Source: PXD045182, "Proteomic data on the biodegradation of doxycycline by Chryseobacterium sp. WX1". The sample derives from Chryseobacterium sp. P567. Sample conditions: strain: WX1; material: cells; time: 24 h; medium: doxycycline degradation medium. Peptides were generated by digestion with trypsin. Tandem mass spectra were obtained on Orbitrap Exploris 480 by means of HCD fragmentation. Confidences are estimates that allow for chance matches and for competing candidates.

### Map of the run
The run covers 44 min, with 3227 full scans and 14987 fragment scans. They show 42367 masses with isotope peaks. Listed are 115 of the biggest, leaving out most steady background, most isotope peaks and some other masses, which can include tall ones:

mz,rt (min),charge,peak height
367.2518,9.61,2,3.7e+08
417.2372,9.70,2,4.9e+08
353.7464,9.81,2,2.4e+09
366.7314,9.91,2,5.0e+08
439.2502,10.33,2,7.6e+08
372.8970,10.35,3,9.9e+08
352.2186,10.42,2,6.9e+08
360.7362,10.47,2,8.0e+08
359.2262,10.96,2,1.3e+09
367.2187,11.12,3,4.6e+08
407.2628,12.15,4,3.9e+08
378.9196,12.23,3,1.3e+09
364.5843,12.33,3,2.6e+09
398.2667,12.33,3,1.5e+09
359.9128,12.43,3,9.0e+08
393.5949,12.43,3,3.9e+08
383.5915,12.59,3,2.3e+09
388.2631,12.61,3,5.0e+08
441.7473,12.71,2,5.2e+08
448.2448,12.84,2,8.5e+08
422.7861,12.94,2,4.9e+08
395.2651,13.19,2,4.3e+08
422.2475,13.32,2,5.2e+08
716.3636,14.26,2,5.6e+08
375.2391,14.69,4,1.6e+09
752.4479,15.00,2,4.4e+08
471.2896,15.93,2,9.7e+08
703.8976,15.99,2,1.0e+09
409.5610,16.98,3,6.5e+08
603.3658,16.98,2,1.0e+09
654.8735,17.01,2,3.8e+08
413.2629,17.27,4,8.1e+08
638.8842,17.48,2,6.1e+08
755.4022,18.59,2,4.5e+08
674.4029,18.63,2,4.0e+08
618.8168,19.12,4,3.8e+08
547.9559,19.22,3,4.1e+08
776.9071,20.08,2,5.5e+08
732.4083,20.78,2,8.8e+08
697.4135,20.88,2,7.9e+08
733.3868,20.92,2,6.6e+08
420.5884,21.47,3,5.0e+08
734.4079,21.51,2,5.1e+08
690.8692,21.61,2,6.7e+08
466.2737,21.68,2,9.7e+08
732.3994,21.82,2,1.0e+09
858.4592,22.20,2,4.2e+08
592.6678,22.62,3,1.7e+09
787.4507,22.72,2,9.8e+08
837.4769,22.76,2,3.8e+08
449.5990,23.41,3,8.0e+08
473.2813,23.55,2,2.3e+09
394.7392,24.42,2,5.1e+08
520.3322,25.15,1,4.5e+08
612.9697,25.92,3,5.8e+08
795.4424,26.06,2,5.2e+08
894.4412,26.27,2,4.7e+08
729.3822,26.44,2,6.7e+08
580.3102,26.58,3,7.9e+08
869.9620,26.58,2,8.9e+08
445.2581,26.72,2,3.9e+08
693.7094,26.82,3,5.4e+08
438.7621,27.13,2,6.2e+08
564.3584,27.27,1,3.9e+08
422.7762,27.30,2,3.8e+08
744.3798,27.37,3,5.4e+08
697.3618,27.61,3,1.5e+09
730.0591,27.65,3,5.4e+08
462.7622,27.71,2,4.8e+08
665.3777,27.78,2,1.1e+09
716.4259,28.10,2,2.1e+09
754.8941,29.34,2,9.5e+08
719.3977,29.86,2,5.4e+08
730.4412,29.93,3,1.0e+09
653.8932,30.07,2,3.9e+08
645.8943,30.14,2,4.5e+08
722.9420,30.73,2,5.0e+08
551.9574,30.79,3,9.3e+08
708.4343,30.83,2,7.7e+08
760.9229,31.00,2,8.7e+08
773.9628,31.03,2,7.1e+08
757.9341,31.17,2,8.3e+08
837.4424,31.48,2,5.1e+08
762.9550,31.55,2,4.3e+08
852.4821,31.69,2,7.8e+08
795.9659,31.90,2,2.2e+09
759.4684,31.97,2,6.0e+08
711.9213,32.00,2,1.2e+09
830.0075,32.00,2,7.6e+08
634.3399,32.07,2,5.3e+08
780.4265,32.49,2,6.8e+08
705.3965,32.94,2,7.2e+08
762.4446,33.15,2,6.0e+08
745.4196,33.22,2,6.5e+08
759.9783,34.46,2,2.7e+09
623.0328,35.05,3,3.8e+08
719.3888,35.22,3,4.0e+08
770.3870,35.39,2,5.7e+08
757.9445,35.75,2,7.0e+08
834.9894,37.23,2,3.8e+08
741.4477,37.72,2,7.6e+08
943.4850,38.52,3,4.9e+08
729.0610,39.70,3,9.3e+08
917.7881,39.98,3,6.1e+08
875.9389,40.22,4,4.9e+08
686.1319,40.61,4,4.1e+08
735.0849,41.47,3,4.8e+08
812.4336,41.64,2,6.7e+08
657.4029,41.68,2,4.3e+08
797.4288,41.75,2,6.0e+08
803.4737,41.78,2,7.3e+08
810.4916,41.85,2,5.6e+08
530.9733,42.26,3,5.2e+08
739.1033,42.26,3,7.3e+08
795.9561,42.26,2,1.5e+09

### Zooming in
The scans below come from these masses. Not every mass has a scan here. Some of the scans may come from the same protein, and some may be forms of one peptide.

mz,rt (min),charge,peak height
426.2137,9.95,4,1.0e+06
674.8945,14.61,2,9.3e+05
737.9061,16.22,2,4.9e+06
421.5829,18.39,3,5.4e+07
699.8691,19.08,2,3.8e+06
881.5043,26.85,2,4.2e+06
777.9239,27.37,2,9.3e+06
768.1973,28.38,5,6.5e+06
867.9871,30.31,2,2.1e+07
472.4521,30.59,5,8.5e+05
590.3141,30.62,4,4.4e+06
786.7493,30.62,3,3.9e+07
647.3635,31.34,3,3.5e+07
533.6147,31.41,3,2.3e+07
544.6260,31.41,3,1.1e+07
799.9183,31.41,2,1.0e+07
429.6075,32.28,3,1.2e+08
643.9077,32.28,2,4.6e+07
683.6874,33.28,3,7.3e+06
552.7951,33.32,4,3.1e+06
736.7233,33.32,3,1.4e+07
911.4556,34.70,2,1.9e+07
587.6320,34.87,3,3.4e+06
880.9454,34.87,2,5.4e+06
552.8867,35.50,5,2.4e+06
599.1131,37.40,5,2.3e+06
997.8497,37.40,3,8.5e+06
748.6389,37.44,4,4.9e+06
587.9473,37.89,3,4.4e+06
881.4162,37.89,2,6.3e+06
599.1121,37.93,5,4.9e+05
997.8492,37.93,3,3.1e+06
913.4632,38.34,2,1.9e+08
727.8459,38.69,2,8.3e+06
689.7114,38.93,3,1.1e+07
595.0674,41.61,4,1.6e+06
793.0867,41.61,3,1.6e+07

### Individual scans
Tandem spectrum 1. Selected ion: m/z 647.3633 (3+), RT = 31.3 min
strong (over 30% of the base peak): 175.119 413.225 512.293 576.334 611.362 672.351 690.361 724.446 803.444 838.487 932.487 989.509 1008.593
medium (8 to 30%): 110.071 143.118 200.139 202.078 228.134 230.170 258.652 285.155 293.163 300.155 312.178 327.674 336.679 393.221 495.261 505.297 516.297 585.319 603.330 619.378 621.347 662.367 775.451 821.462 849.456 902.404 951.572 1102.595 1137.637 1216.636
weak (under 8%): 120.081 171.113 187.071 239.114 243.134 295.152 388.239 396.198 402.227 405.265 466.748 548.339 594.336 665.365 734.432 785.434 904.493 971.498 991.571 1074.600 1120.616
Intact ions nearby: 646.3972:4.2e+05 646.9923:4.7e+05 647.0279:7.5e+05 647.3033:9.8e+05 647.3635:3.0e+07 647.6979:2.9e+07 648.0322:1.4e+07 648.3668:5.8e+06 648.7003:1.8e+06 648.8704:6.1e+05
Leading candidate: [TMT6plex]-TGQSSLEGLNIVVTHR [0.99]
From: 3',5'-cyclic-nucleotide phosphodiesterase (EU348_07400, A0A411DKX1, Chryseobacterium indologenes)
Peak identities:
| m/z | ion |
|---|---|
| 110.071 | H immonium |
| 143.118 | int. GL-CO |
| 171.113 | int. GL |
| 175.119 | y1 |
| 187.071 | int. EG |
| 200.139 | int. LN-CO |
| 228.134 | int. LN |
| 230.170 | tag ion |
| 239.114 | int. TH |
| 243.134 | int. LE |
| 285.155 | int. GLN |
| 295.152 | y2-NH3 |
| 300.155 | int. LEG |
| 312.178 | y2 |
| 388.239 | b2 |
| 396.198 | y3-NH3 |
| 413.225 | y3 |
| 512.293 | y4 |
| 516.297 | b3 |
| 585.319 | b4-H2O |
| 594.336 | y5-NH3 |
| 603.330 | b4 |
| 611.362 | y5 |
| 662.367 | a5 |
| 672.351 | b5-H2O |
| 690.361 | b5 |
| 724.446 | y6 |
| 775.451 | a6 |
| 785.434 | b6-H2O |
| 803.444 | b6 |
| 821.462 | y7-NH3 |
| 838.487 | y7 |
| 904.493 | a7 |
| 932.487 | b7 |
| 951.572 | y8 |
| 971.498 | b8-H2O |
| 989.509 | b8 |
| 991.571 | y9-NH3 |
| 1008.593 | y9 |
| 1074.600 | a9 |
| 1102.595 | b9 |
| 1120.616 | y10-NH3 |
| 1137.637 | y10 |
| 1216.636 | b10 |

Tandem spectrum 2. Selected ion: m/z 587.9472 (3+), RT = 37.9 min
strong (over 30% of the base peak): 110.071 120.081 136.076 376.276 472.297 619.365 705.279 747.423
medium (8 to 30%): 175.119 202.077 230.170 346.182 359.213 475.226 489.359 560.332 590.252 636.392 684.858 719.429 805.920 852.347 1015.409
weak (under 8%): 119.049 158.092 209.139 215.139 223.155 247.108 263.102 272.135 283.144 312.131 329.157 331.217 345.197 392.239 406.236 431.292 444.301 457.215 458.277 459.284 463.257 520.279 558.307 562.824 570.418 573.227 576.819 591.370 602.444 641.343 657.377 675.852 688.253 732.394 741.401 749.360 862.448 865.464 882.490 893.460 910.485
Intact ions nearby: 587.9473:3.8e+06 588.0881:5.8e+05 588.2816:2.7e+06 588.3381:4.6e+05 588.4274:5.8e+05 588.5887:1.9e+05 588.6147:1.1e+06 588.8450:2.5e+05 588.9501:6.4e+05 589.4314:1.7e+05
Leading candidate: [TMT6plex]-ELFQYFDDEGNR [0.99]
From: DNA topoisomerase IB (EU348_03330, A0A411DJ05, Chryseobacterium indologenes)
Peak identities:
| m/z | ion |
|---|---|
| 120.081 | F immonium |
| 136.076 | Y immonium |
| 158.092 | y1-NH3 |
| 175.119 | y1 |
| 230.170 | tag ion |
| 263.102 | int. FD |
| 272.135 | y2-NH3 |
| 329.157 | y3-NH3 |
| 331.217 | a1 |
| 346.182 | y3 |
| 359.213 | b1 |
| 444.301 | a2 |
| 457.215 | y4-H2O |
| 472.297 | b2 |
| 475.226 | y4 |
| 573.227 | y5-NH3 |
| 590.252 | y5 |
| 591.370 | a3 |
| 619.365 | b3 |
| 688.253 | y6-NH3 |
| 705.279 | y6 |
| 719.429 | a4 |
| 747.423 | b4 |
| 852.347 | y7 |
| 882.490 | a5 |
| 893.460 | b5-NH3 |
| 910.485 | b5 |
| 1015.409 | y8 |

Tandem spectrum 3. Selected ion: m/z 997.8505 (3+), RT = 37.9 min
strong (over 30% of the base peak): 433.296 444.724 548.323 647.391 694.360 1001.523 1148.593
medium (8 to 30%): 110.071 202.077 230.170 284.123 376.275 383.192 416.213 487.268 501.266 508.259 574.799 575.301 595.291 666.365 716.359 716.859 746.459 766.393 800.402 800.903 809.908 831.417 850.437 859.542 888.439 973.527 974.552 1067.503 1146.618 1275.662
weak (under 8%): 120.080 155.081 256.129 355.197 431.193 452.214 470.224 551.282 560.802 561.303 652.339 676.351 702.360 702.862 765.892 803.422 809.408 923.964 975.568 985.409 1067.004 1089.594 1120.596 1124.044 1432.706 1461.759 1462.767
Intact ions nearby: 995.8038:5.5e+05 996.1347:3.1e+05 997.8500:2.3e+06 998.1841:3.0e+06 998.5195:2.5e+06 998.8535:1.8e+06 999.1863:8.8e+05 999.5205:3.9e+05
Leading candidate: [TMT6plex]-YDSVHGIFPGEVSVEGN[Deamidated]DLVVN[Deamidated]GK[TMT6plex] [0.85]; else other [0.15]
From: Glyceraldehyde-3-phosphate dehydrogenase (gap, A0A411DKE2, Chryseobacterium indologenes)
Peak identities:
| m/z | ion |
|---|---|
| 110.071 | H immonium |
| 120.080 | F immonium |
| 155.081 | int. PG |
| 230.170 | tag ion |
| 284.123 | int. PGE |
| 376.275 | y1 |
| 383.192 | int. PGEV |
| 416.213 | b5^2+ |
| 431.193 | int. FPGE |
| 433.296 | y2 |
| 444.724 | b6^2+ |
| 470.224 | int. PGEVS |
| 501.266 | b7^2+ |
| 508.259 | b2 |
| 548.323 | y3 |
| 574.799 | b8^2+ |
| 575.301 | b8^2+ iso1 |
| 595.291 | b3 |
| 647.391 | y4 |
| 666.365 | a4 |
| 676.351 | b4-H2O |
| 694.360 | b4 |
| 716.359 | b11^2+ |
| 716.859 | b11^2+ iso1 |
| 746.459 | y5 |
| 765.892 | b12^2+ |
| 766.393 | b12^2+ iso1 |
| 800.402 | b13-H2O^2+ |
| 800.903 | b13-H2O^2+ iso1 |
| 803.422 | a5 |
| 809.408 | b13^2+ |
| 809.908 | b13^2+ iso1 |
| 831.417 | b5 |
| 859.542 | y6 |
| 888.439 | b6 |
| 973.527 | a7 |
| 1001.523 | b7 |
| 1067.004 | b18^2+ |
| 1089.594 | y8 |
| 1120.596 | a8 |
| 1146.618 | y9 |
| 1148.593 | b8 |
| 1275.662 | y10 |
| 1461.759 | y12 |
| 1462.767 | y12 iso1 |

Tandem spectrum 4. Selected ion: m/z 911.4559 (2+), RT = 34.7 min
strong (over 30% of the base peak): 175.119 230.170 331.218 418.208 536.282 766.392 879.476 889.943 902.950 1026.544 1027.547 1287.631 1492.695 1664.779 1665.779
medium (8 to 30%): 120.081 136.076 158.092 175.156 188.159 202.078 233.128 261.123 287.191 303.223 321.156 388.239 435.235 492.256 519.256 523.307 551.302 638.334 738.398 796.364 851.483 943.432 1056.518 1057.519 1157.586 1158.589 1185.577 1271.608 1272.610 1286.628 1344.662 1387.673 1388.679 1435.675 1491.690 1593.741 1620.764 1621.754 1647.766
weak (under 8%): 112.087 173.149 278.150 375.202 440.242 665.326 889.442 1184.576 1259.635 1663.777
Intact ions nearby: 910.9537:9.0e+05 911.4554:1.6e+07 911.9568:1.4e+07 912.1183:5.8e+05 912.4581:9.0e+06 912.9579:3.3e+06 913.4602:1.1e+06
Leading candidate: [TMT6plex]-TGYSQIFMETPYR [0.99]
From: SAM-dependent methyltransferase (EU348_09290, A0A411DM52, Chryseobacterium indologenes)
Peak identities:
| m/z | ion |
|---|---|
| 112.087 | R-NH3 immonium |
| 120.081 | F immonium |
| 136.076 | Y immonium |
| 158.092 | y1-NH3 |
| 175.119 | y1 |
| 230.170 | tag ion |
| 233.128 | int. PY-CO |
| 261.123 | int. PY |
| 303.223 | a1 |
| 321.156 | y2-NH3 |
| 331.218 | b1 |
| 388.239 | b2 |
| 418.208 | y3-NH3 |
| 435.235 | y3 |
| 519.256 | y4-NH3 |
| 523.307 | a3 |
| 536.282 | y4 |
| 551.302 | b3 |
| 638.334 | b4 |
| 665.326 | y5 |
| 738.398 | a5 |
| 766.392 | b5 |
| 796.364 | y6 |
| 851.483 | a6 |
| 879.476 | b6 |
| 902.950 | parent-NH3^2+ |
| 943.432 | y7 |
| 1026.544 | b7 |
| 1027.547 | b7 iso1 |
| 1056.518 | y8 |
| 1157.586 | b8 |
| 1158.589 | b8 iso1 |
| 1184.576 | y9 |
| 1271.608 | y10 |
| 1286.628 | b9 |
| 1387.673 | b10 |
| 1491.690 | y12 |

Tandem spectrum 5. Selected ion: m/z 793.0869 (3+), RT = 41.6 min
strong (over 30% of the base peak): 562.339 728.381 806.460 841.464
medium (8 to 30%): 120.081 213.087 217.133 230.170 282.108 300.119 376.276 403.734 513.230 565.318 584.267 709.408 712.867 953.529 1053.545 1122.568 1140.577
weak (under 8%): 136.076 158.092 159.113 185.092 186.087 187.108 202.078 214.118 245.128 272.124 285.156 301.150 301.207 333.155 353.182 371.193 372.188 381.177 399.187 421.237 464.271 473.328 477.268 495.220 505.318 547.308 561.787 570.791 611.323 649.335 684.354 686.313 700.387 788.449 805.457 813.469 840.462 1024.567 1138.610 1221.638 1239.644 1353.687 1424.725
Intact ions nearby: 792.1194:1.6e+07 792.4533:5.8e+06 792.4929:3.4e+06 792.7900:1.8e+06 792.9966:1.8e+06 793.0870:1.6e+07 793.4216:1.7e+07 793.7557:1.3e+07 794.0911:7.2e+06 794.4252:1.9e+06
Leading candidate: [TMT6plex]-AYTYLPDSVNAFPFGEK[TMT6plex] [0.99]
From: Demethylmenaquinone methyltransferase (menG, A0A0N0IXK3, Chryseobacterium indologenes)
Peak identities:
| m/z | ion |
|---|---|
| 120.081 | F immonium |
| 136.076 | Y immonium |
| 158.092 | int. NA-CO |
| 159.113 | int. SV-CO |
| 185.092 | int. PD-CO |
| 186.087 | int. NA |
| 187.108 | int. SV |
| 213.087 | int. PD |
| 214.118 | int. VN |
| 217.133 | int. FP-CO |
| 230.170 | tag ion |
| 245.128 | int. FP |
| 282.108 | int. PDS-H2O |
| 285.156 | int. VNA |
| 300.119 | int. PDS |
| 301.150 | int. SVN |
| 301.207 | b1 |
| 333.155 | int. NAF |
| 372.188 | int. SVNA |
| 376.276 | y1 |
| 399.187 | int. PDSV |
| 403.734 | y5^2+ |
| 464.271 | b2 |
| 477.268 | y6^2+ |
| 505.318 | y2 |
| 513.230 | int. PDSVN |
| 547.308 | b3-H2O |
| 562.339 | y3 |
| 565.318 | b3 |
| 584.267 | int. PDSVNA |
| 700.387 | a4 |
| 709.408 | y4 |
| 728.381 | b4 |
| 788.449 | y5-H2O |
| 806.460 | y5 |
| 813.469 | a5 |
| 841.464 | b5 |
| 953.529 | y6 |
| 1024.567 | y7 |
| 1053.545 | b7 |
| 1122.568 | b8-H2O |
| 1138.610 | y8 |
| 1140.577 | b8 |
| 1221.638 | b9-H2O |
| 1239.644 | b9 |
| 1353.687 | b10 |
| 1424.725 | b11 |

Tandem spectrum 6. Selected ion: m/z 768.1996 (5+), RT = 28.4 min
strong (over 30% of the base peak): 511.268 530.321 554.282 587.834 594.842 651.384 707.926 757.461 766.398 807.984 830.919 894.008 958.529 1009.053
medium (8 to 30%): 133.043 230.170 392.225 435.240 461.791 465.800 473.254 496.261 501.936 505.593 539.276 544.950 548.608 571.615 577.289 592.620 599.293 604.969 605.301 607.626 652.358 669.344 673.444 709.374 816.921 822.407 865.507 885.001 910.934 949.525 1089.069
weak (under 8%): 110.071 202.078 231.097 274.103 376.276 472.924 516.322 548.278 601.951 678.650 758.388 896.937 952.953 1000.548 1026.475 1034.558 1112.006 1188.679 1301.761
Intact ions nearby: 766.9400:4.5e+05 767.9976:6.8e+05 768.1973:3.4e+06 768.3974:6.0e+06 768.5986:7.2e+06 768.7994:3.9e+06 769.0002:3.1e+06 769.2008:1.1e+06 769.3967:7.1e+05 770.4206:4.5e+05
Leading candidate: [TMT6plex]-K[TMT6plex]YTAHDENNEC[Carbamidomethyl]TEGDTVLIQ[Deamidated]ETRPLSK[TMT6plex] [0.40]; else other [0.60]
From: Small ribosomal subunit protein uS17 (rpsQ, A0A1Z3W7D3, Chryseobacterium indologenes), if the peptide is right
Peak identities:
| m/z | ion |
|---|---|
| 110.071 | H immonium |
| 133.043 | C(cam) immonium |
| 230.170 | tag ion |
| 231.097 | int. TE |
| 274.103 | int. GDT |
| 376.276 | y1 |
| 392.225 | b6^3+ |
| 435.240 | b7^3+ |
| 461.791 | b4^2+ |
| 465.800 | y6^2+ |
| 473.254 | b8^3+ |
| 511.268 | b9^3+ |
| 530.321 | b5^2+ |
| 554.282 | b10^3+ |
| 587.834 | b6^2+ |
| 594.842 | y8^2+ |
| 607.626 | b11^3+ |
| 651.384 | y9^2+ |
| 652.358 | b7^2+ |
| 673.444 | y4 |
| 707.926 | y10^2+ |
| 709.374 | b8^2+ |
| 757.461 | y11^2+ |
| 766.398 | b9^2+ |
| 807.984 | y12^2+ |
| 822.407 | b10-NH3^2+ |
| 830.919 | b10^2+ |
| 885.001 | y14-H2O^2+ |
| 894.008 | y14^2+ |
| 910.934 | b11^2+ |
| 949.525 | y15-H2O^2+ |
| 952.953 | b12-NH3^2+ |
| 958.529 | y15^2+ |
| 1000.548 | y16-NH3^2+ |
| 1009.053 | y16^2+ |
| 1089.069 | y17^2+ |
| 1112.006 | b15^2+ |
| 1188.679 | y8 |
| 1301.761 | y9 |

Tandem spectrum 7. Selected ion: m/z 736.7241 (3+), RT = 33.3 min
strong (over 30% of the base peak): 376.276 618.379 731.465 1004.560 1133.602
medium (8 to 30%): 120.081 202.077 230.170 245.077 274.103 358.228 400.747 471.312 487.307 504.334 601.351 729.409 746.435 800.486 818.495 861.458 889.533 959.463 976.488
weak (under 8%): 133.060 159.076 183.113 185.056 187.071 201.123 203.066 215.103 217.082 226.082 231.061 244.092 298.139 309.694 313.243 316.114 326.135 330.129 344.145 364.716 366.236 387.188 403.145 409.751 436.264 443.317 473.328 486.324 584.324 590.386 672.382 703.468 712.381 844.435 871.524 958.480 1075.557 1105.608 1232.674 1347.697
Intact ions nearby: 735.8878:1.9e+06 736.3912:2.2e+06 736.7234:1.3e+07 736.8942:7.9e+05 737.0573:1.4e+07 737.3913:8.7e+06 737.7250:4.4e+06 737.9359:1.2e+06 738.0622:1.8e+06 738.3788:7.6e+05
Leading candidate: [TMT6plex]-QLFISADEVDDQNQK[TMT6plex] [0.99]
From: DNA polymerase III subunit delta (EU348_03490, A0A411DIU5, Chryseobacterium indologenes)
Peak identities:
| m/z | ion |
|---|---|
| 120.081 | F immonium |
| 159.076 | int. SA |
| 183.113 | int. IS-H2O |
| 187.071 | int. AD |
| 201.123 | int. IS |
| 203.066 | int. DD-CO |
| 215.103 | int. VD |
| 217.082 | int. DE-CO |
| 230.170 | tag ion |
| 231.061 | int. DD |
| 244.092 | int. DQ |
| 245.077 | int. DE |
| 274.103 | int. SAD |
| 309.694 | y3^2+ |
| 316.114 | int. ADE |
| 326.135 | int. DEV-H2O |
| 330.129 | int. VDD |
| 344.145 | int. DEV |
| 358.228 | b1 |
| 376.276 | y1 |
| 387.188 | int. ISAD |
| 403.145 | int. SADE |
| 443.317 | a2 |
| 471.312 | b2 |
| 486.324 | y2-H2O |
| 487.307 | y2-NH3 |
| 504.334 | y2 |
| 590.386 | a3 |
| 601.351 | b3-NH3 |
| 618.379 | b3 |
| 703.468 | a4 |
| 729.409 | y4-NH3 |
| 731.465 | b4 |
| 746.435 | y4 |
| 800.486 | b5-H2O |
| 818.495 | b5 |
| 844.435 | y5-NH3 |
| 861.458 | y5 |
| 871.524 | b6-H2O |
| 889.533 | b6 |
| 958.480 | y6-H2O |
| 959.463 | y6-NH3 |
| 976.488 | y6 |
| 1004.560 | b7 |
| 1075.557 | y7 |
| 1105.608 | a8 |
| 1133.602 | b8 |
| 1232.674 | b9 |
| 1347.697 | b10 |

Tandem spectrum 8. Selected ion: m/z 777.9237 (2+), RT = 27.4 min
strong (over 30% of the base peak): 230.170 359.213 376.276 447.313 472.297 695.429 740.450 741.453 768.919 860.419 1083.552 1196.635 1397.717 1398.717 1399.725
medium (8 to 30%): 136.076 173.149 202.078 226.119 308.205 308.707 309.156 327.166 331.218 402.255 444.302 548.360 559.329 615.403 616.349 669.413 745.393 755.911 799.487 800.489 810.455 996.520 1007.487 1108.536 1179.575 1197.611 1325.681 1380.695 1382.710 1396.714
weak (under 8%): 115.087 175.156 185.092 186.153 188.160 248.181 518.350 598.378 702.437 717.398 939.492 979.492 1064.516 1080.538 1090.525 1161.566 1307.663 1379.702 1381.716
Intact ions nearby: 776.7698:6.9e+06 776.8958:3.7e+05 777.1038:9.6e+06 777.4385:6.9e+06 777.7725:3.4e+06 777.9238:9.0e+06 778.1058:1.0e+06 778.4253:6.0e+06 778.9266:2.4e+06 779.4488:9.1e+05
Leading candidate: [TMT6plex]-EISGEDFTAK[TMT6plex] [0.99]
From: DNA topoisomerase IB (EU348_03330, A0A411DJ05, Chryseobacterium indologenes)
Peak identities:
| m/z | ion |
|---|---|
| 230.170 | tag ion |
| 331.218 | a1 |
| 359.213 | b1 |
| 376.276 | y1 |
| 444.302 | a2 |
| 447.313 | y2 |
| 472.297 | b2 |
| 548.360 | y3 |
| 559.329 | b3 |
| 616.349 | b4 |
| 695.429 | y4 |
| 717.398 | a5 |
| 745.393 | b5 |
| 768.919 | parent-H2O^2+ |
| 810.455 | y5 |
| 860.419 | b6 |
| 939.492 | y6 |
| 979.492 | y7-NH3 |
| 996.520 | y7 |
| 1007.487 | b7 |
| 1080.538 | a8 |
| 1083.552 | y8 |
| 1090.525 | b8-H2O |
| 1108.536 | b8 |
| 1161.566 | b9-H2O |
| 1179.575 | b9 |
| 1196.635 | y9 |

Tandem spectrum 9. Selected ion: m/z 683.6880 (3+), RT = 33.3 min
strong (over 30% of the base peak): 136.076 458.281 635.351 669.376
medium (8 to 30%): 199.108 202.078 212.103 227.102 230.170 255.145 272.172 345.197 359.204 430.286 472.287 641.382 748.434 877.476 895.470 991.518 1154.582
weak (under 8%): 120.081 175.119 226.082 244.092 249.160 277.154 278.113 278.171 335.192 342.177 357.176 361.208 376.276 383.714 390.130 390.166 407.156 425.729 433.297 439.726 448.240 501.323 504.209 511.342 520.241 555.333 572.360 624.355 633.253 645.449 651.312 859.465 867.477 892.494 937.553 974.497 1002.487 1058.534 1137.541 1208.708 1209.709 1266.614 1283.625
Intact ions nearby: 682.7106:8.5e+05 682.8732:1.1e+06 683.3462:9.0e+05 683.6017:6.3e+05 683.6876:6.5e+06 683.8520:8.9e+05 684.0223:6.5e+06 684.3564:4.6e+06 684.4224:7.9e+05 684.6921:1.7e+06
Leading candidate: [TMT6plex]-DIPNPEYNEIYISPR [0.99]
From: Aminopeptidase (EU348_06565, A0A411DTV5, Chryseobacterium indologenes)
Peak identities:
| m/z | ion |
|---|---|
| 136.076 | Y immonium |
| 175.119 | y1 |
| 199.108 | int. PE-CO |
| 212.103 | int. PN |
| 226.082 | int. NE-H2O |
| 227.102 | int. PE |
| 230.170 | tag ion |
| 244.092 | int. NE |
| 249.160 | int. IY-CO |
| 255.145 | y2-NH3 |
| 272.172 | y2 |
| 277.154 | int. IY |
| 278.113 | int. YN |
| 342.177 | y3-NH3 |
| 345.197 | b1 |
| 357.176 | int. NEI |
| 359.204 | y3 |
| 390.166 | int. PEY |
| 407.156 | int. EYN |
| 430.286 | a2 |
| 458.281 | b2 |
| 472.287 | y4 |
| 504.209 | int. NPEY |
| 520.241 | int. YNEI |
| 555.333 | b3 |
| 633.253 | int. PEYNE |
| 635.351 | y5 |
| 641.382 | a4 |
| 669.376 | b4 |
| 748.434 | y6 |
| 859.465 | y7-H2O |
| 867.477 | a6 |
| 877.476 | y7 |
| 895.470 | b6 |
| 974.497 | y8-NH3 |
| 991.518 | y8 |
| 1058.534 | b7 |
| 1154.582 | y9 |
| 1283.625 | y10 |

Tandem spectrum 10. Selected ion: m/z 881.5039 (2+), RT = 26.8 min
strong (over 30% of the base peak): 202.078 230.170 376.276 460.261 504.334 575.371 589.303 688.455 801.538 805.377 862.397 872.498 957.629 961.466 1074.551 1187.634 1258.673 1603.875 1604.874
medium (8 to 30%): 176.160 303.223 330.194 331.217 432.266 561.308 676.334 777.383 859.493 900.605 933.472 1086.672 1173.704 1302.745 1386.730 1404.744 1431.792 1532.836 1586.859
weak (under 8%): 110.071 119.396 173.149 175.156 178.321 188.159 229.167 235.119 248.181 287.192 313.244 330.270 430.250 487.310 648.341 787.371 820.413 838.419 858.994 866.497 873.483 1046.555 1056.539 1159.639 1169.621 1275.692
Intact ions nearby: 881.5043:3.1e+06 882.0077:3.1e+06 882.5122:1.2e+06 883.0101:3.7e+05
Leading candidate: [TMT6plex]-TEESEGVIIAQK[TMT6plex] [0.99]
From: LPS-assembly protein LptD (EU348_12510, A0A411DNL7, Chryseobacterium indologenes)
Peak identities:
| m/z | ion |
|---|---|
| 230.170 | tag ion |
| 303.223 | a1 |
| 331.217 | b1 |
| 376.276 | y1 |
| 432.266 | a2 |
| 460.261 | b2 |
| 487.310 | y2-NH3 |
| 504.334 | y2 |
| 561.308 | a3 |
| 575.371 | y3 |
| 589.303 | b3 |
| 648.341 | a4 |
| 676.334 | b4 |
| 688.455 | y4 |
| 777.383 | a5 |
| 787.371 | b5-H2O |
| 801.538 | y5 |
| 805.377 | b5 |
| 862.397 | b6 |
| 872.498 | parent-H2O^2+ |
| 900.605 | y6 |
| 933.472 | a7 |
| 957.629 | y7 |
| 961.466 | b7 |
| 1046.555 | a8 |
| 1056.539 | b8-H2O |
| 1074.551 | b8 |
| 1086.672 | y8 |
| 1159.639 | a9 |
| 1169.621 | b9-H2O |
| 1173.704 | y9 |
| 1187.634 | b9 |
| 1258.673 | b10 |
| 1302.745 | y10 |
| 1386.730 | b11 |
| 1431.792 | y11 |

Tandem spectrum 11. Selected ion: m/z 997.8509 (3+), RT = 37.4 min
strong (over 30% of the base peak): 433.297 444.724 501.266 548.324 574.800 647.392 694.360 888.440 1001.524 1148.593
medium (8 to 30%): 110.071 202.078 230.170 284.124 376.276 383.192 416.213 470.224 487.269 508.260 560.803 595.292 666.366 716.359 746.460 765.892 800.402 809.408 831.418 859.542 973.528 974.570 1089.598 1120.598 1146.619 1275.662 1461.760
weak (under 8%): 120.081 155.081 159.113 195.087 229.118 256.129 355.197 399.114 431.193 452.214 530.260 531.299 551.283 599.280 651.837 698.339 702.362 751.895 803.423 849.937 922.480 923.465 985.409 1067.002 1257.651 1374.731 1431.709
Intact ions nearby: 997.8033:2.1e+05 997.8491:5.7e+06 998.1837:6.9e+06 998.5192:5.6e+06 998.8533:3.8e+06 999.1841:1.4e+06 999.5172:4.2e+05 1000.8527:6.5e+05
Same precursor as scan 3. Recurring here: scan 3's y3, y4, y5, y6, y8, y9, y10 and y12.
Leading candidate: [TMT6plex]-YDSVHGIFPGEVSVEGN[Deamidated]DLVVN[Deamidated]GK[TMT6plex] [0.99]
From: Glyceraldehyde-3-phosphate dehydrogenase (gap, A0A411DKE2, Chryseobacterium indologenes)
Peak identities:
| m/z | ion |
|---|---|
| 110.071 | H immonium |
| 120.081 | F immonium |
| 155.081 | int. PG |
| 195.087 | int. HG |
| 229.118 | int. EV |
| 230.170 | tag ion |
| 284.124 | int. PGE |
| 376.276 | y1 |
| 383.192 | int. PGEV |
| 416.213 | b5^2+ |
| 431.193 | int. FPGE |
| 433.297 | y2 |
| 444.724 | b6^2+ |
| 470.224 | int. PGEVS |
| 501.266 | b7^2+ |
| 508.260 | b2 |
| 531.299 | y3-NH3 |
| 548.324 | y3 |
| 574.800 | b8^2+ |
| 595.292 | b3 |
| 647.392 | y4 |
| 651.837 | b10^2+ |
| 666.366 | a4 |
| 694.360 | b4 |
| 716.359 | b11^2+ |
| 746.460 | y5 |
| 765.892 | b12^2+ |
| 800.402 | b13-H2O^2+ |
| 803.423 | a5 |
| 809.408 | b13^2+ |
| 831.418 | b5 |
| 849.937 | b14-H2O^2+ |
| 859.542 | y6 |
| 888.440 | b6 |
| 922.480 | y16^2+ |
| 923.465 | b15^2+ |
| 973.528 | a7 |
| 974.570 | y7 |
| 1001.524 | b7 |
| 1067.002 | b18^2+ |
| 1089.598 | y8 |
| 1120.598 | a8 |
| 1146.619 | y9 |
| 1148.593 | b8 |
| 1257.651 | y10-H2O |
| 1275.662 | y10 |
| 1374.731 | y11 |
| 1431.709 | b11 |
| 1461.760 | y12 |

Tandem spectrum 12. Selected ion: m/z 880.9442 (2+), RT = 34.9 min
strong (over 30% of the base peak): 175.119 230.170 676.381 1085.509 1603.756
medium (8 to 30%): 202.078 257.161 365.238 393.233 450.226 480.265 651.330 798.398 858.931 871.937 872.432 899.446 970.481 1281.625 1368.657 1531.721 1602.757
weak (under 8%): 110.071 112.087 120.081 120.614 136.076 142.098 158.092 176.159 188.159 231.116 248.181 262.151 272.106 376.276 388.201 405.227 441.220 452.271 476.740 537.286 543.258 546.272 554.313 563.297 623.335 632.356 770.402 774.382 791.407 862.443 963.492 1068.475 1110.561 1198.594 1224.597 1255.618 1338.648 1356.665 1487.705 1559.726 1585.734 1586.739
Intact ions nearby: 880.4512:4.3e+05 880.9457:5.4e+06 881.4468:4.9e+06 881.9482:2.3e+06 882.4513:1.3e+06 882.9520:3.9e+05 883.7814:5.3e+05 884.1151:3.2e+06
Leading candidate: [TMT6plex]-YSGNFTADIGTMVR [0.99]
From: LPS-assembly protein LptD (EU348_12510, A0A411DNL7, Chryseobacterium indologenes)
Peak identities:
| m/z | ion |
|---|---|
| 112.087 | R-NH3 immonium |
| 120.081 | F immonium |
| 136.076 | Y immonium |
| 158.092 | y1-NH3 |
| 175.119 | y1 |
| 230.170 | tag ion |
| 231.116 | int. MV |
| 257.161 | y2-NH3 |
| 365.238 | a1 |
| 388.201 | y3-NH3 |
| 393.233 | b1 |
| 405.227 | y3 |
| 452.271 | a2 |
| 480.265 | b2 |
| 537.286 | b3 |
| 546.272 | y5-NH3 |
| 563.297 | y5 |
| 623.335 | a4 |
| 651.330 | b4 |
| 676.381 | y6 |
| 770.402 | a5 |
| 774.382 | y7-NH3 |
| 791.407 | y7 |
| 798.398 | b5 |
| 862.443 | y8 |
| 871.937 | parent-H2O^2+ |
| 872.432 | parent-NH3^2+ |
| 899.446 | b6 |
| 963.492 | y9 |
| 970.481 | b7 |
| 1068.475 | b8-NH3 |
| 1085.509 | b8 |
| 1110.561 | y10 |
| 1198.594 | b9 |
| 1224.597 | y11 |
| 1255.618 | b10 |
| 1281.625 | y12 |
| 1338.648 | b11-H2O |
| 1356.665 | b11 |
| 1368.657 | y13 |
| 1487.705 | b12 |

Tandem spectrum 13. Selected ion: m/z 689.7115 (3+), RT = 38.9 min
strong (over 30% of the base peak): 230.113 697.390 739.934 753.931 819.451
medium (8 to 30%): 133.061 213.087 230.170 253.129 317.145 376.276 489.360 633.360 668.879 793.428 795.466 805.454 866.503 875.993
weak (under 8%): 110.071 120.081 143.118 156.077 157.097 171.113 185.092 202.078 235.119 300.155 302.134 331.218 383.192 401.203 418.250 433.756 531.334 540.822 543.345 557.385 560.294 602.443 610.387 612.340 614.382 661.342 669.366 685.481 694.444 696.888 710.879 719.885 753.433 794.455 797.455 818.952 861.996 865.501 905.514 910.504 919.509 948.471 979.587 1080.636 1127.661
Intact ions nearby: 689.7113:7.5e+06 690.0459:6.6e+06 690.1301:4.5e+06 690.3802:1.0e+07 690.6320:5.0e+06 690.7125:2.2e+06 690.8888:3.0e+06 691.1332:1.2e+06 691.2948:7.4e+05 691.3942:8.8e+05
Leading candidate: [TMT6plex]-TSIFDK[TMT6plex]DAGIMLSPN [0.99]
From: Glyceraldehyde-3-phosphate dehydrogenase (gap, A0A411DKE2, Chryseobacterium indologenes)
Peak identities:
| m/z | ion |
|---|---|
| 120.081 | F immonium |
| 133.061 | y1 |
| 143.118 | int. GI-CO |
| 157.097 | int. SP-CO |
| 171.113 | int. GI |
| 185.092 | int. SP |
| 213.087 | y2-NH3 |
| 230.113 | y2 |
| 230.170 | tag ion |
| 317.145 | y3 |
| 331.218 | b1 |
| 418.250 | b2 |
| 531.334 | b3 |
| 633.360 | b7^2+ |
| 668.879 | b8^2+ |
| 697.390 | b9^2+ |
| 753.931 | b10^2+ |
| 793.428 | b5 |
| 819.451 | b11^2+ |
| 875.993 | b12^2+ |
| 910.504 | b13-H2O^2+ |
| 919.509 | b13^2+ |

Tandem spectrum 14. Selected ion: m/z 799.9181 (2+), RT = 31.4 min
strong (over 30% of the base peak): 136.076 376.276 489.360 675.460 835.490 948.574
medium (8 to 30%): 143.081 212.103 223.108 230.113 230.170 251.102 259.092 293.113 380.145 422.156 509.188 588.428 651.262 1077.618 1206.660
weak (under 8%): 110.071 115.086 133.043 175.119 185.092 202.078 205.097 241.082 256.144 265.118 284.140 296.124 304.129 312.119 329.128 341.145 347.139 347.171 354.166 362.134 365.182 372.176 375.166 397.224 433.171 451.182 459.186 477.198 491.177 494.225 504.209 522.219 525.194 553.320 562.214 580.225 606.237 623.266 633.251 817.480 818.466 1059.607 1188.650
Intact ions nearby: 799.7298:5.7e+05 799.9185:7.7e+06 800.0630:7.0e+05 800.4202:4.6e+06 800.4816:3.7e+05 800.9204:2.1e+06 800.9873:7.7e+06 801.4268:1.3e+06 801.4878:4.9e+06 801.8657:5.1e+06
Leading candidate: AASYEEIC[Carbamidomethyl]SVIK[TMT6plex] [0.99]
From: Glyceraldehyde-3-phosphate dehydrogenase (gap, A0A411DKE2, Chryseobacterium indologenes)
Peak identities:
| m/z | ion |
|---|---|
| 115.086 | a2 |
| 133.043 | C(cam) immonium |
| 136.076 | Y immonium |
| 143.081 | b2 |
| 212.103 | b3-H2O |
| 223.108 | int. SY-CO |
| 230.113 | b3 |
| 230.170 | tag ion |
| 241.082 | int. EE-H2O |
| 251.102 | int. SY |
| 259.092 | int. EE |
| 265.118 | int. YE-CO |
| 293.113 | int. YE |
| 329.128 | int. C[Carbamidomethyl]SV-H2O |
| 347.139 | int. C[Carbamidomethyl]SV |
| 354.166 | int. EEI-H2O |
| 362.134 | int. SYE-H2O |
| 372.176 | int. EEI |
| 375.166 | b4-H2O |
| 376.276 | y1 |
| 380.145 | int. SYE |
| 422.156 | int. YEE |
| 451.182 | int. ASYE |
| 489.360 | y2 |
| 494.225 | a5 |
| 504.209 | b5-H2O |
| 509.188 | int. SYEE |
| 522.219 | b5 |
| 588.428 | y3 |
| 623.266 | a6 |
| 633.251 | b6-H2O |
| 651.262 | b6 |
| 675.460 | y4 |
| 817.480 | y5-H2O |
| 818.466 | y5-NH3 |
| 835.490 | y5 |
| 948.574 | y6 |
| 1059.607 | y7-H2O |
| 1077.618 | y7 |
| 1188.650 | y8-H2O |
| 1206.660 | y8 |

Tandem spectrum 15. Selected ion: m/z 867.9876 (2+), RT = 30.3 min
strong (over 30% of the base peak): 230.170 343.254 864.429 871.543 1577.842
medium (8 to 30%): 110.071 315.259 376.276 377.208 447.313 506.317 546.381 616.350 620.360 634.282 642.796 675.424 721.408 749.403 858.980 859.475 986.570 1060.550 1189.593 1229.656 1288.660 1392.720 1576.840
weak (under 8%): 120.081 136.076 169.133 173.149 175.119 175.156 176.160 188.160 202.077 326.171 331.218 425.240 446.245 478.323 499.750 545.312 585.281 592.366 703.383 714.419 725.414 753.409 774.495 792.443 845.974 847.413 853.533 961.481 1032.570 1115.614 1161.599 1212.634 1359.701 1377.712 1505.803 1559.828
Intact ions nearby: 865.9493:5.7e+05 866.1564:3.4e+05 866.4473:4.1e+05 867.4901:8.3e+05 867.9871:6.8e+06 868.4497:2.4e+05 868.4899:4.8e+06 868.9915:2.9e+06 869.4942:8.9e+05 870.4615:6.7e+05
Leading candidate: [TMT6plex]-IYNEDPVEVAK[TMT6plex] [0.99]
From: 1-(5-phosphoribosyl)-5-[(5-phosphoribosylamino)methylideneamino] imidazole-4-carboxamide isomerase (hisA, A0A411DTQ0, Chryseobacterium indologenes)
Peak identities:
| m/z | ion |
|---|---|
| 136.076 | Y immonium |
| 230.170 | tag ion |
| 315.259 | a1 |
| 326.171 | int. PVE |
| 343.254 | b1 |
| 376.276 | y1 |
| 425.240 | int. PVEV |
| 447.313 | y2 |
| 478.323 | a2 |
| 506.317 | b2 |
| 546.381 | y3 |
| 592.366 | a3 |
| 620.360 | b3 |
| 675.424 | y4 |
| 721.408 | a4 |
| 749.403 | b4 |
| 774.495 | y5 |
| 853.533 | y6-H2O |
| 858.980 | parent-H2O^2+ |
| 859.475 | parent-NH3^2+ |
| 864.429 | b5 |
| 871.543 | y6 |
| 961.481 | b6 |
| 986.570 | y7 |
| 1060.550 | b7 |
| 1115.614 | y8 |
| 1161.599 | a8 |
| 1189.593 | b8 |
| 1212.634 | y9-NH3 |
| 1229.656 | y9 |
| 1288.660 | b9 |
| 1359.701 | b10 |
| 1392.720 | y10 |

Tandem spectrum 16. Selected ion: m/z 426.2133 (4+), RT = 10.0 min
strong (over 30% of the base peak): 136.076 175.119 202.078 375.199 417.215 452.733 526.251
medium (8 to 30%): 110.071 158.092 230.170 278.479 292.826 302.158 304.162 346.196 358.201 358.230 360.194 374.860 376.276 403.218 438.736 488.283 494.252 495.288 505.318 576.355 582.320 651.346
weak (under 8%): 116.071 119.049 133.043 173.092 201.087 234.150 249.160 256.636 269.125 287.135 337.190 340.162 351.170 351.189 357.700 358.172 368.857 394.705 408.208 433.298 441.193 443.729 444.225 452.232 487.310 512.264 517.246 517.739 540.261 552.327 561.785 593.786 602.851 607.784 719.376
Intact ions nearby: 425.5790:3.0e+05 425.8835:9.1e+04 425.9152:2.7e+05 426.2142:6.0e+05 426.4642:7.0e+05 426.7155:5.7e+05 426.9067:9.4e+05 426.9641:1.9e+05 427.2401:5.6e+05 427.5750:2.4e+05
Leading candidate: [TMT6plex]-QHSHNAM[Oxidation]YLAER [0.99]
From: Aminotransferase class I/II-fold pyridoxal phosphate-dependent enzyme (EU348_08380, A0A411DLP4, Chryseobacterium indologenes)
Peak identities:
| m/z | ion |
|---|---|
| 110.071 | H immonium |
| 136.076 | Y immonium |
| 158.092 | y1-NH3 |
| 173.092 | int. AE-CO |
| 175.119 | y1 |
| 201.087 | int. AE |
| 230.170 | tag ion |
| 278.479 | b5^3+ |
| 287.135 | y2-NH3 |
| 302.158 | b6^3+ |
| 304.162 | y2 |
| 351.170 | b7^3+ |
| 351.189 | b4-H2O^2+ |
| 358.172 | y3-NH3 |
| 358.230 | b1 |
| 360.194 | b4^2+ |
| 375.199 | y3 |
| 408.208 | b5-H2O^2+ |
| 417.215 | b5^2+ |
| 443.729 | b6-H2O^2+ |
| 444.225 | b6-NH3^2+ |
| 452.733 | b6^2+ |
| 488.283 | y4 |
| 495.288 | b2 |
| 517.246 | b7-H2O^2+ |
| 517.739 | b7-NH3^2+ |
| 526.251 | b7^2+ |
| 582.320 | b3 |
| 607.784 | b8^2+ |
| 651.346 | y5 |
| 719.376 | b4 |

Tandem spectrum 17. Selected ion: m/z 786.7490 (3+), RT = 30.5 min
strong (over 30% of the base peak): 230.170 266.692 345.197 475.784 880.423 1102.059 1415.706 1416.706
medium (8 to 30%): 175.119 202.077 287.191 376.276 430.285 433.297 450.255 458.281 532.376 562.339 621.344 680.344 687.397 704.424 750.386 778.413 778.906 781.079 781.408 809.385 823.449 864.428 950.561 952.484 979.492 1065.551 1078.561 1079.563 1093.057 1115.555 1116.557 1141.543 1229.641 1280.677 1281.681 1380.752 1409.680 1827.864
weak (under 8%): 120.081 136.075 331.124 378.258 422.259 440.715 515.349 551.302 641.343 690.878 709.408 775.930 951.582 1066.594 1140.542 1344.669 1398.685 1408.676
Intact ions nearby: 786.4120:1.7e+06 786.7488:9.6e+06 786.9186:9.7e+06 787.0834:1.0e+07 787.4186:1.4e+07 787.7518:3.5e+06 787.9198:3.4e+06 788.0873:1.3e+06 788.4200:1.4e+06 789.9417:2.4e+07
Leading candidate: [TMT6plex]-GYTEEAVVSQDFVGDK[TMT6plex]R [0.99]
From: Glyceraldehyde-3-phosphate dehydrogenase (gap, A0A411DKE2, Chryseobacterium indologenes)
Peak identities:
| m/z | ion |
|---|---|
| 120.081 | F immonium |
| 136.075 | Y immonium |
| 175.119 | y1 |
| 230.170 | tag ion |
| 266.692 | y2^2+ |
| 287.191 | b1 |
| 331.124 | int. SQD |
| 422.259 | a2 |
| 450.255 | b2 |
| 475.784 | y6^2+ |
| 515.349 | y2-NH3 |
| 532.376 | y2 |
| 551.302 | b3 |
| 680.344 | b4 |
| 687.397 | y4-NH3 |
| 704.424 | y4 |
| 781.079 | parent-NH3^3+ |
| 781.408 | parent-NH3^3+ iso1 |
| 809.385 | b5 |
| 880.423 | b6 |
| 950.561 | y6 |
| 979.492 | b7 |
| 1078.561 | b8 |
| 1079.563 | b8 iso1 |
| 1280.677 | y9 |
| 1281.681 | y9 iso1 |
| 1408.676 | b11 |

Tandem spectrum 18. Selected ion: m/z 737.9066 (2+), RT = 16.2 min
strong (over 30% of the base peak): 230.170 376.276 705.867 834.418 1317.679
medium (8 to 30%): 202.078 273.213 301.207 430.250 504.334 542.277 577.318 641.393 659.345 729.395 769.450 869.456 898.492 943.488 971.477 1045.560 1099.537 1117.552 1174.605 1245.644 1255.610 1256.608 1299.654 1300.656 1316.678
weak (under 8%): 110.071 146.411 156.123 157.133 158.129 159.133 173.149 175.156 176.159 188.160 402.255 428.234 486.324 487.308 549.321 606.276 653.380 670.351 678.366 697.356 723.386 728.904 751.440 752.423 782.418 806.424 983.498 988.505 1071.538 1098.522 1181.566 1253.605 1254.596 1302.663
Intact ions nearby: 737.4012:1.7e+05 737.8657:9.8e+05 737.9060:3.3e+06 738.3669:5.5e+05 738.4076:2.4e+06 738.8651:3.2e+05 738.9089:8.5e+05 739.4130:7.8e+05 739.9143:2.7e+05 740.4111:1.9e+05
Leading candidate: [TMT6plex]-AEFEQHQK[TMT6plex] [0.99]
From: Uncharacterized protein (EG352_20440, A0A1Z3VX12, Chryseobacterium indologenes)
Peak identities:
| m/z | ion |
|---|---|
| 110.071 | H immonium |
| 230.170 | tag ion |
| 273.213 | a1 |
| 301.207 | b1 |
| 376.276 | y1 |
| 402.255 | a2 |
| 430.250 | b2 |
| 486.324 | y2-H2O |
| 487.308 | y2-NH3 |
| 504.334 | y2 |
| 549.321 | a3 |
| 577.318 | b3 |
| 641.393 | y3 |
| 728.904 | parent-H2O^2+ |
| 729.395 | parent-NH3^2+ |
| 751.440 | y4-H2O |
| 752.423 | y4-NH3 |
| 769.450 | y4 |
| 806.424 | a5 |
| 834.418 | b5 |
| 898.492 | y5 |
| 943.488 | a6 |
| 971.477 | b6 |
| 1045.560 | y6 |
| 1071.538 | a7 |
| 1099.537 | b7 |
| 1174.605 | y7 |

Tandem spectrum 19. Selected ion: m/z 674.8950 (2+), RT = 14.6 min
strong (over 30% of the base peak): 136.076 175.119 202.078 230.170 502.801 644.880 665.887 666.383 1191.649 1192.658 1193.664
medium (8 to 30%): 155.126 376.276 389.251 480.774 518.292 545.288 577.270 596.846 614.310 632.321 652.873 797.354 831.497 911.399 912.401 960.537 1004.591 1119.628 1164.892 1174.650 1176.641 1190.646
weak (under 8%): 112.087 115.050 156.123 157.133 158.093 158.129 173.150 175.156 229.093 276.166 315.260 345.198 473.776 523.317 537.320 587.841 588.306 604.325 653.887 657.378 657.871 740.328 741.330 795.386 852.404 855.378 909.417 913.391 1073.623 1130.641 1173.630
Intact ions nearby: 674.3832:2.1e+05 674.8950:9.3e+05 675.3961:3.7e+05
Leading candidate: [TMT6plex]-DK[TMT6plex]EEITR [0.95]
From: DNA topoisomerase IB (EU348_03330, A0A411DJ05, Chryseobacterium indologenes)
Peak identities:
| m/z | ion |
|---|---|
| 112.087 | R-NH3 immonium |
| 158.093 | y1-NH3 |
| 175.119 | y1 |
| 230.170 | tag ion |
| 276.166 | y2 |
| 345.198 | b1 |
| 389.251 | y3 |
| 480.774 | b4^2+ |
| 502.801 | y6^2+ |
| 518.292 | y4 |
| 537.320 | b5^2+ |
| 587.841 | b6^2+ |
| 665.887 | parent-H2O^2+ |
| 666.383 | parent-NH3^2+ |
| 831.497 | b3 |
| 960.537 | b4 |
| 1004.591 | y6 |
| 1073.623 | b5 |

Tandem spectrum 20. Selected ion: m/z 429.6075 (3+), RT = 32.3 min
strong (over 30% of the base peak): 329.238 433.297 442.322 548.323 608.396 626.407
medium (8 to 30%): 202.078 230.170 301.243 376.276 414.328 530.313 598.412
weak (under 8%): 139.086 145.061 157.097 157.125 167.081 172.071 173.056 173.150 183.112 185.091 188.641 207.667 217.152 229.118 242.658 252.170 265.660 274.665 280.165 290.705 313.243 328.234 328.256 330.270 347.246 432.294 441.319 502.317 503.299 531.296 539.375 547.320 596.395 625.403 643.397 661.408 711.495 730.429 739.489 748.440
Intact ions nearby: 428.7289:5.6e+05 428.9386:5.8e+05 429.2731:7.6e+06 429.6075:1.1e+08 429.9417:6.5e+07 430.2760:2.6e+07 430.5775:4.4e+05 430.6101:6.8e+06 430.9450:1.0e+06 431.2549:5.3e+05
Leading candidate: [TMT6plex]-VIPSLN[Deamidated]GK[TMT6plex] [0.99]
From: Glyceraldehyde-3-phosphate dehydrogenase (gap, A0A411DKE2, Chryseobacterium indologenes)
Peak identities:
| m/z | ion |
|---|---|
| 145.061 | int. N[Deamidated]G-CO |
| 157.097 | int. PS-CO |
| 167.081 | int. PS-H2O |
| 173.056 | int. N[Deamidated]G |
| 185.091 | int. PS |
| 188.641 | y1^2+ |
| 217.152 | y2^2+ |
| 229.118 | int. LN[Deamidated] |
| 230.170 | tag ion |
| 274.665 | y3^2+ |
| 301.243 | a1 |
| 329.238 | b1 |
| 376.276 | y1 |
| 414.328 | a2 |
| 433.297 | y2 |
| 442.322 | b2 |
| 530.313 | y3-H2O |
| 531.296 | y3-NH3 |
| 539.375 | b3 |
| 548.323 | y3 |
| 598.412 | a4 |
| 608.396 | b4-H2O |
| 626.407 | b4 |
| 643.397 | y4-H2O |
| 661.408 | y4 |
| 711.495 | a5 |
| 730.429 | y5-H2O |
| 739.489 | b5 |
| 748.440 | y5 |

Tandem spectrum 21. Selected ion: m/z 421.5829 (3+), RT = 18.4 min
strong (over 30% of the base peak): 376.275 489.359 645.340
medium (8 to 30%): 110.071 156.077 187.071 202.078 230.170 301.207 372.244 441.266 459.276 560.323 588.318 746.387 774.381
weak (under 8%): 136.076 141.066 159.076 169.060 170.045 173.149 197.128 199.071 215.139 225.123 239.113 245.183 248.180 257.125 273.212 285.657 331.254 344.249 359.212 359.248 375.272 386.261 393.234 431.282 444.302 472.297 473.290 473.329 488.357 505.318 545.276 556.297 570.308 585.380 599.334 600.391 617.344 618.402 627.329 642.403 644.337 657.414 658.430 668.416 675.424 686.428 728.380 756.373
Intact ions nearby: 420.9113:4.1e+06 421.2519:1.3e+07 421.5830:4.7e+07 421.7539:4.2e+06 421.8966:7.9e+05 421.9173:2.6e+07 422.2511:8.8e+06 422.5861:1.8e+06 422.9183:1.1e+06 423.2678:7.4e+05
Leading candidate: [TMT6plex]-AASEGELK[TMT6plex] [0.99]
From: Glyceraldehyde-3-phosphate dehydrogenase (gap, A0A411DKE2, Chryseobacterium indologenes)
Peak identities:
| m/z | ion |
|---|---|
| 141.066 | int. AS-H2O |
| 159.076 | int. AS |
| 169.060 | int. EG-H2O |
| 187.071 | int. EG |
| 230.170 | tag ion |
| 245.183 | y2^2+ |
| 273.212 | a1 |
| 301.207 | b1 |
| 344.249 | a2 |
| 359.248 | y1-NH3 |
| 372.244 | b2 |
| 376.275 | y1 |
| 431.282 | a3 |
| 441.266 | b3-H2O |
| 459.276 | b3 |
| 489.359 | y2 |
| 560.323 | a4 |
| 570.308 | b4-H2O |
| 588.318 | b4 |
| 600.391 | y3-H2O |
| 617.344 | a5 |
| 618.402 | y3 |
| 627.329 | b5-H2O |
| 645.340 | b5 |
| 657.414 | y4-H2O |
| 675.424 | y4 |
| 746.387 | a6 |
| 756.373 | b6-H2O |
| 774.381 | b6 |

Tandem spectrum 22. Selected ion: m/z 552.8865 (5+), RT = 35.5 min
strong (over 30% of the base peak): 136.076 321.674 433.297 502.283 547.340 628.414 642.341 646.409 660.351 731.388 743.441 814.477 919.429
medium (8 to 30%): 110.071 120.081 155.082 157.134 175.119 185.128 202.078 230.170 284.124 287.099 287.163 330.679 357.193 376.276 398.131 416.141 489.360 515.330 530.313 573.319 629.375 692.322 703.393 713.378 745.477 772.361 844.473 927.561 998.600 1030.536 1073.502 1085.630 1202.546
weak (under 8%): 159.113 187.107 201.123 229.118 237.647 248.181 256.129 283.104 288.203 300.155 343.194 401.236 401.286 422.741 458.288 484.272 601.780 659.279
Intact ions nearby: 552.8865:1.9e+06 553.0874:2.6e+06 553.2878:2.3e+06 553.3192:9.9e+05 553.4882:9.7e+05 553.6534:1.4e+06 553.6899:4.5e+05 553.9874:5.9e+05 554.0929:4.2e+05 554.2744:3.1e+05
Leading candidate: YDSVHGIFPGEVSVEGNDLVVNGK[TMT6plex] [0.90]
From: Glyceraldehyde-3-phosphate dehydrogenase (gap, A0A411DKE2, Chryseobacterium indologenes)
Peak identities:
| m/z | ion |
|---|---|
| 110.071 | H immonium |
| 120.081 | F immonium |
| 136.076 | Y immonium |
| 230.170 | tag ion |
| 284.124 | int. PGE |
| 287.099 | int. GND |
| 376.276 | y1 |
| 416.141 | int. EGND |
| 433.297 | y2 |
| 530.313 | y3-NH3 |
| 547.340 | y3 |
| 601.780 | b11^2+ |
| 646.409 | y4 |
| 659.279 | b6 |
| 745.477 | y5 |
| 772.361 | b7 |
| 919.429 | b8 |
| 1073.502 | b10 |
| 1202.546 | b11 |

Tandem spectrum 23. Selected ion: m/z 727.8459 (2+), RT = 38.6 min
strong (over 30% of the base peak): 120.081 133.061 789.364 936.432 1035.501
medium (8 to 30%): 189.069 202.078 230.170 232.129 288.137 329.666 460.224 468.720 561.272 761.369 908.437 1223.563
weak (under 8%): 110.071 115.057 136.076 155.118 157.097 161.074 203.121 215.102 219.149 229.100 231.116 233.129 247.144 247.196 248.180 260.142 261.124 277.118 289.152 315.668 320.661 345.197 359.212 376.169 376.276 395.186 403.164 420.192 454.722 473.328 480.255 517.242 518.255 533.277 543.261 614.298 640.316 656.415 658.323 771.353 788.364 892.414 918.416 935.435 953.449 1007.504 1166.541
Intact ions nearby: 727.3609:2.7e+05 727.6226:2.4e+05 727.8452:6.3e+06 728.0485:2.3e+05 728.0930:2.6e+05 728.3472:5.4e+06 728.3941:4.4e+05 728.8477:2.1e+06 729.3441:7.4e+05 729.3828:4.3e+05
Leading candidate: [TMT6plex]-DDTPMFVMGVN [0.99]
From: Glyceraldehyde-3-phosphate dehydrogenase (gap, A0A411DKE2, Chryseobacterium indologenes)
Peak identities:
| m/z | ion |
|---|---|
| 120.081 | F immonium |
| 133.061 | y1 |
| 157.097 | int. GV |
| 161.074 | int. MG-CO |
| 189.069 | int. MG |
| 203.121 | int. VM-CO |
| 215.102 | y2-NH3 |
| 219.149 | int. FV-CO |
| 229.100 | int. PM |
| 230.170 | tag ion |
| 231.116 | int. VM |
| 232.129 | y2 |
| 247.144 | int. FV |
| 288.137 | int. VMG |
| 289.152 | y3 |
| 345.197 | b1 |
| 376.169 | int. PMF |
| 403.164 | y4-NH3 |
| 420.192 | y4 |
| 460.224 | b2 |
| 533.277 | a3 |
| 543.261 | b3-H2O |
| 561.272 | b3 |
| 640.316 | b4-H2O |
| 658.323 | b4 |
| 761.369 | a5 |
| 771.353 | b5-H2O |
| 789.364 | b5 |
| 908.437 | a6 |
| 918.416 | b6-H2O |
| 936.432 | b6 |
| 1007.504 | a7 |
| 1035.501 | b7 |
| 1166.541 | b8 |
| 1223.563 | b9 |

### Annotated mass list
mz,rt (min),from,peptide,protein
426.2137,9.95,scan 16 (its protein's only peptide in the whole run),[TMT6plex]-QHSHNAM[Oxidation]YLAER,Aminotransferase class I/II-fold pyridoxal phosphate-dependent enzyme (A0A411DLP4) (rests on one peptide)
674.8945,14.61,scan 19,[TMT6plex]-DK[TMT6plex]EEITR,DNA topoisomerase IB (A0A411DJ05)
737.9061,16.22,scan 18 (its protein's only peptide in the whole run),[TMT6plex]-AEFEQHQK[TMT6plex],Uncharacterized protein (A0A1Z3VX12) (rests on one peptide)
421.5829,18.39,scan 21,[TMT6plex]-AASEGELK[TMT6plex],gap
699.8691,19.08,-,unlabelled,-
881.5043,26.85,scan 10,[TMT6plex]-TEESEGVIIAQK[TMT6plex],LPS-assembly protein LptD (A0A411DNL7)
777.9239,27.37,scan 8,[TMT6plex]-EISGEDFTAK[TMT6plex],DNA topoisomerase IB (A0A411DJ05)
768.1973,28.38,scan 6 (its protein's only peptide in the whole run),[TMT6plex]-K[TMT6plex]YTAHDENNEC[Carbamidomethyl]TEGDTVLIQ[Deamidated]ETRPLSK[TMT6plex] (only a guess),"rpsQ, if the peptide is right (rests on one peptide)"
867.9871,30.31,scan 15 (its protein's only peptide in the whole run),[TMT6plex]-IYNEDPVEVAK[TMT6plex],hisA (rests on one peptide)
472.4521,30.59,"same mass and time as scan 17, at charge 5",[TMT6plex]-GYTEEAVVSQDFVGDK[TMT6plex]R,gap
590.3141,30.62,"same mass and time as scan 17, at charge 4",[TMT6plex]-GYTEEAVVSQDFVGDK[TMT6plex]R,gap
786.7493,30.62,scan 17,[TMT6plex]-GYTEEAVVSQDFVGDK[TMT6plex]R,gap
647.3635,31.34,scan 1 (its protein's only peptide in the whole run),[TMT6plex]-TGQSSLEGLNIVVTHR,"3',5'-cyclic-nucleotide phosphodiesterase (A0A411DKX1) (rests on one peptide)"
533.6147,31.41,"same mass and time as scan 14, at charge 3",AASYEEIC[Carbamidomethyl]SVIK[TMT6plex],gap
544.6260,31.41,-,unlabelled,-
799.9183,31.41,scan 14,AASYEEIC[Carbamidomethyl]SVIK[TMT6plex],gap
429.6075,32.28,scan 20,[TMT6plex]-VIPSLN[Deamidated]GK[TMT6plex],gap
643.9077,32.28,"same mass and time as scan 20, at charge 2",[TMT6plex]-VIPSLN[Deamidated]GK[TMT6plex],gap
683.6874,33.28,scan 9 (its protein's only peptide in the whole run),[TMT6plex]-DIPNPEYNEIYISPR,Aminopeptidase (A0A411DTV5) (rests on one peptide)
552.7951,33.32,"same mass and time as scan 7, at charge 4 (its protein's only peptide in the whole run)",[TMT6plex]-QLFISADEVDDQNQK[TMT6plex],DNA polymerase III subunit delta (A0A411DIU5) (rests on one peptide)
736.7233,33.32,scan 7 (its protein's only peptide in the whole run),[TMT6plex]-QLFISADEVDDQNQK[TMT6plex],DNA polymerase III subunit delta (A0A411DIU5) (rests on one peptide)
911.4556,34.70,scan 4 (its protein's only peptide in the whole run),[TMT6plex]-TGYSQIFMETPYR,SAM-dependent methyltransferase (A0A411DM52) (rests on one peptide)
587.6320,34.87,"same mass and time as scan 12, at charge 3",[TMT6plex]-YSGNFTADIGTMVR,LPS-assembly protein LptD (A0A411DNL7)
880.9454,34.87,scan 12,[TMT6plex]-YSGNFTADIGTMVR,LPS-assembly protein LptD (A0A411DNL7)
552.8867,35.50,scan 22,YDSVHGIFPGEVSVEGNDLVVNGK[TMT6plex],gap
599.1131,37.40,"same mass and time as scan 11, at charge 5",[TMT6plex]-YDSVHGIFPGEVSVEGN[Deamidated]DLVVN[Deamidated]GK[TMT6plex],gap
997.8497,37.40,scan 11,[TMT6plex]-YDSVHGIFPGEVSVEGN[Deamidated]DLVVN[Deamidated]GK[TMT6plex],gap
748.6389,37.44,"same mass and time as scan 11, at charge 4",[TMT6plex]-YDSVHGIFPGEVSVEGN[Deamidated]DLVVN[Deamidated]GK[TMT6plex],gap
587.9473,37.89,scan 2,[TMT6plex]-ELFQYFDDEGNR,DNA topoisomerase IB (A0A411DJ05)
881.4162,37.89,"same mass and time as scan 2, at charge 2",[TMT6plex]-ELFQYFDDEGNR,DNA topoisomerase IB (A0A411DJ05)
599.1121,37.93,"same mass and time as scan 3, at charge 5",[TMT6plex]-YDSVHGIFPGEVSVEGN[Deamidated]DLVVN[Deamidated]GK[TMT6plex],gap
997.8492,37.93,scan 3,[TMT6plex]-YDSVHGIFPGEVSVEGN[Deamidated]DLVVN[Deamidated]GK[TMT6plex],gap
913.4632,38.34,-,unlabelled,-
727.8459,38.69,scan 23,[TMT6plex]-DDTPMFVMGVN,gap
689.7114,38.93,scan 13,[TMT6plex]-TSIFDK[TMT6plex]DAGIMLSPN,gap
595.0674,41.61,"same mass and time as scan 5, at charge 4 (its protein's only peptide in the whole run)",[TMT6plex]-AYTYLPDSVNAFPFGEK[TMT6plex],menG (rests on one peptide)
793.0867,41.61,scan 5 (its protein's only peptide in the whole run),[TMT6plex]-AYTYLPDSVNAFPFGEK[TMT6plex],menG (rests on one peptide)

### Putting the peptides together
- Scans 2, 8 and 19: 3 peptides of DNA topoisomerase IB (EU348_03330, A0A411DJ05, Chryseobacterium indologenes). These scans cover residues 65-71, 232-243 and 257-266 of its 368 residues.
- Scans 3, 11, 13, 14, 17, 20, 21, 22 and 23: 7 peptides of Glyceraldehyde-3-phosphate dehydrogenase (gap, A0A411DKE2, Chryseobacterium indologenes). These scans cover residues 48-71, 126-136, 220-227, 252-271 and 275-306 of its 334 residues.
- Scans 10 and 12: 2 peptides of LPS-assembly protein LptD (EU348_12510, A0A411DNL7, Chryseobacterium indologenes). These scans cover residues 147-158 and 297-310 of its 861 residues.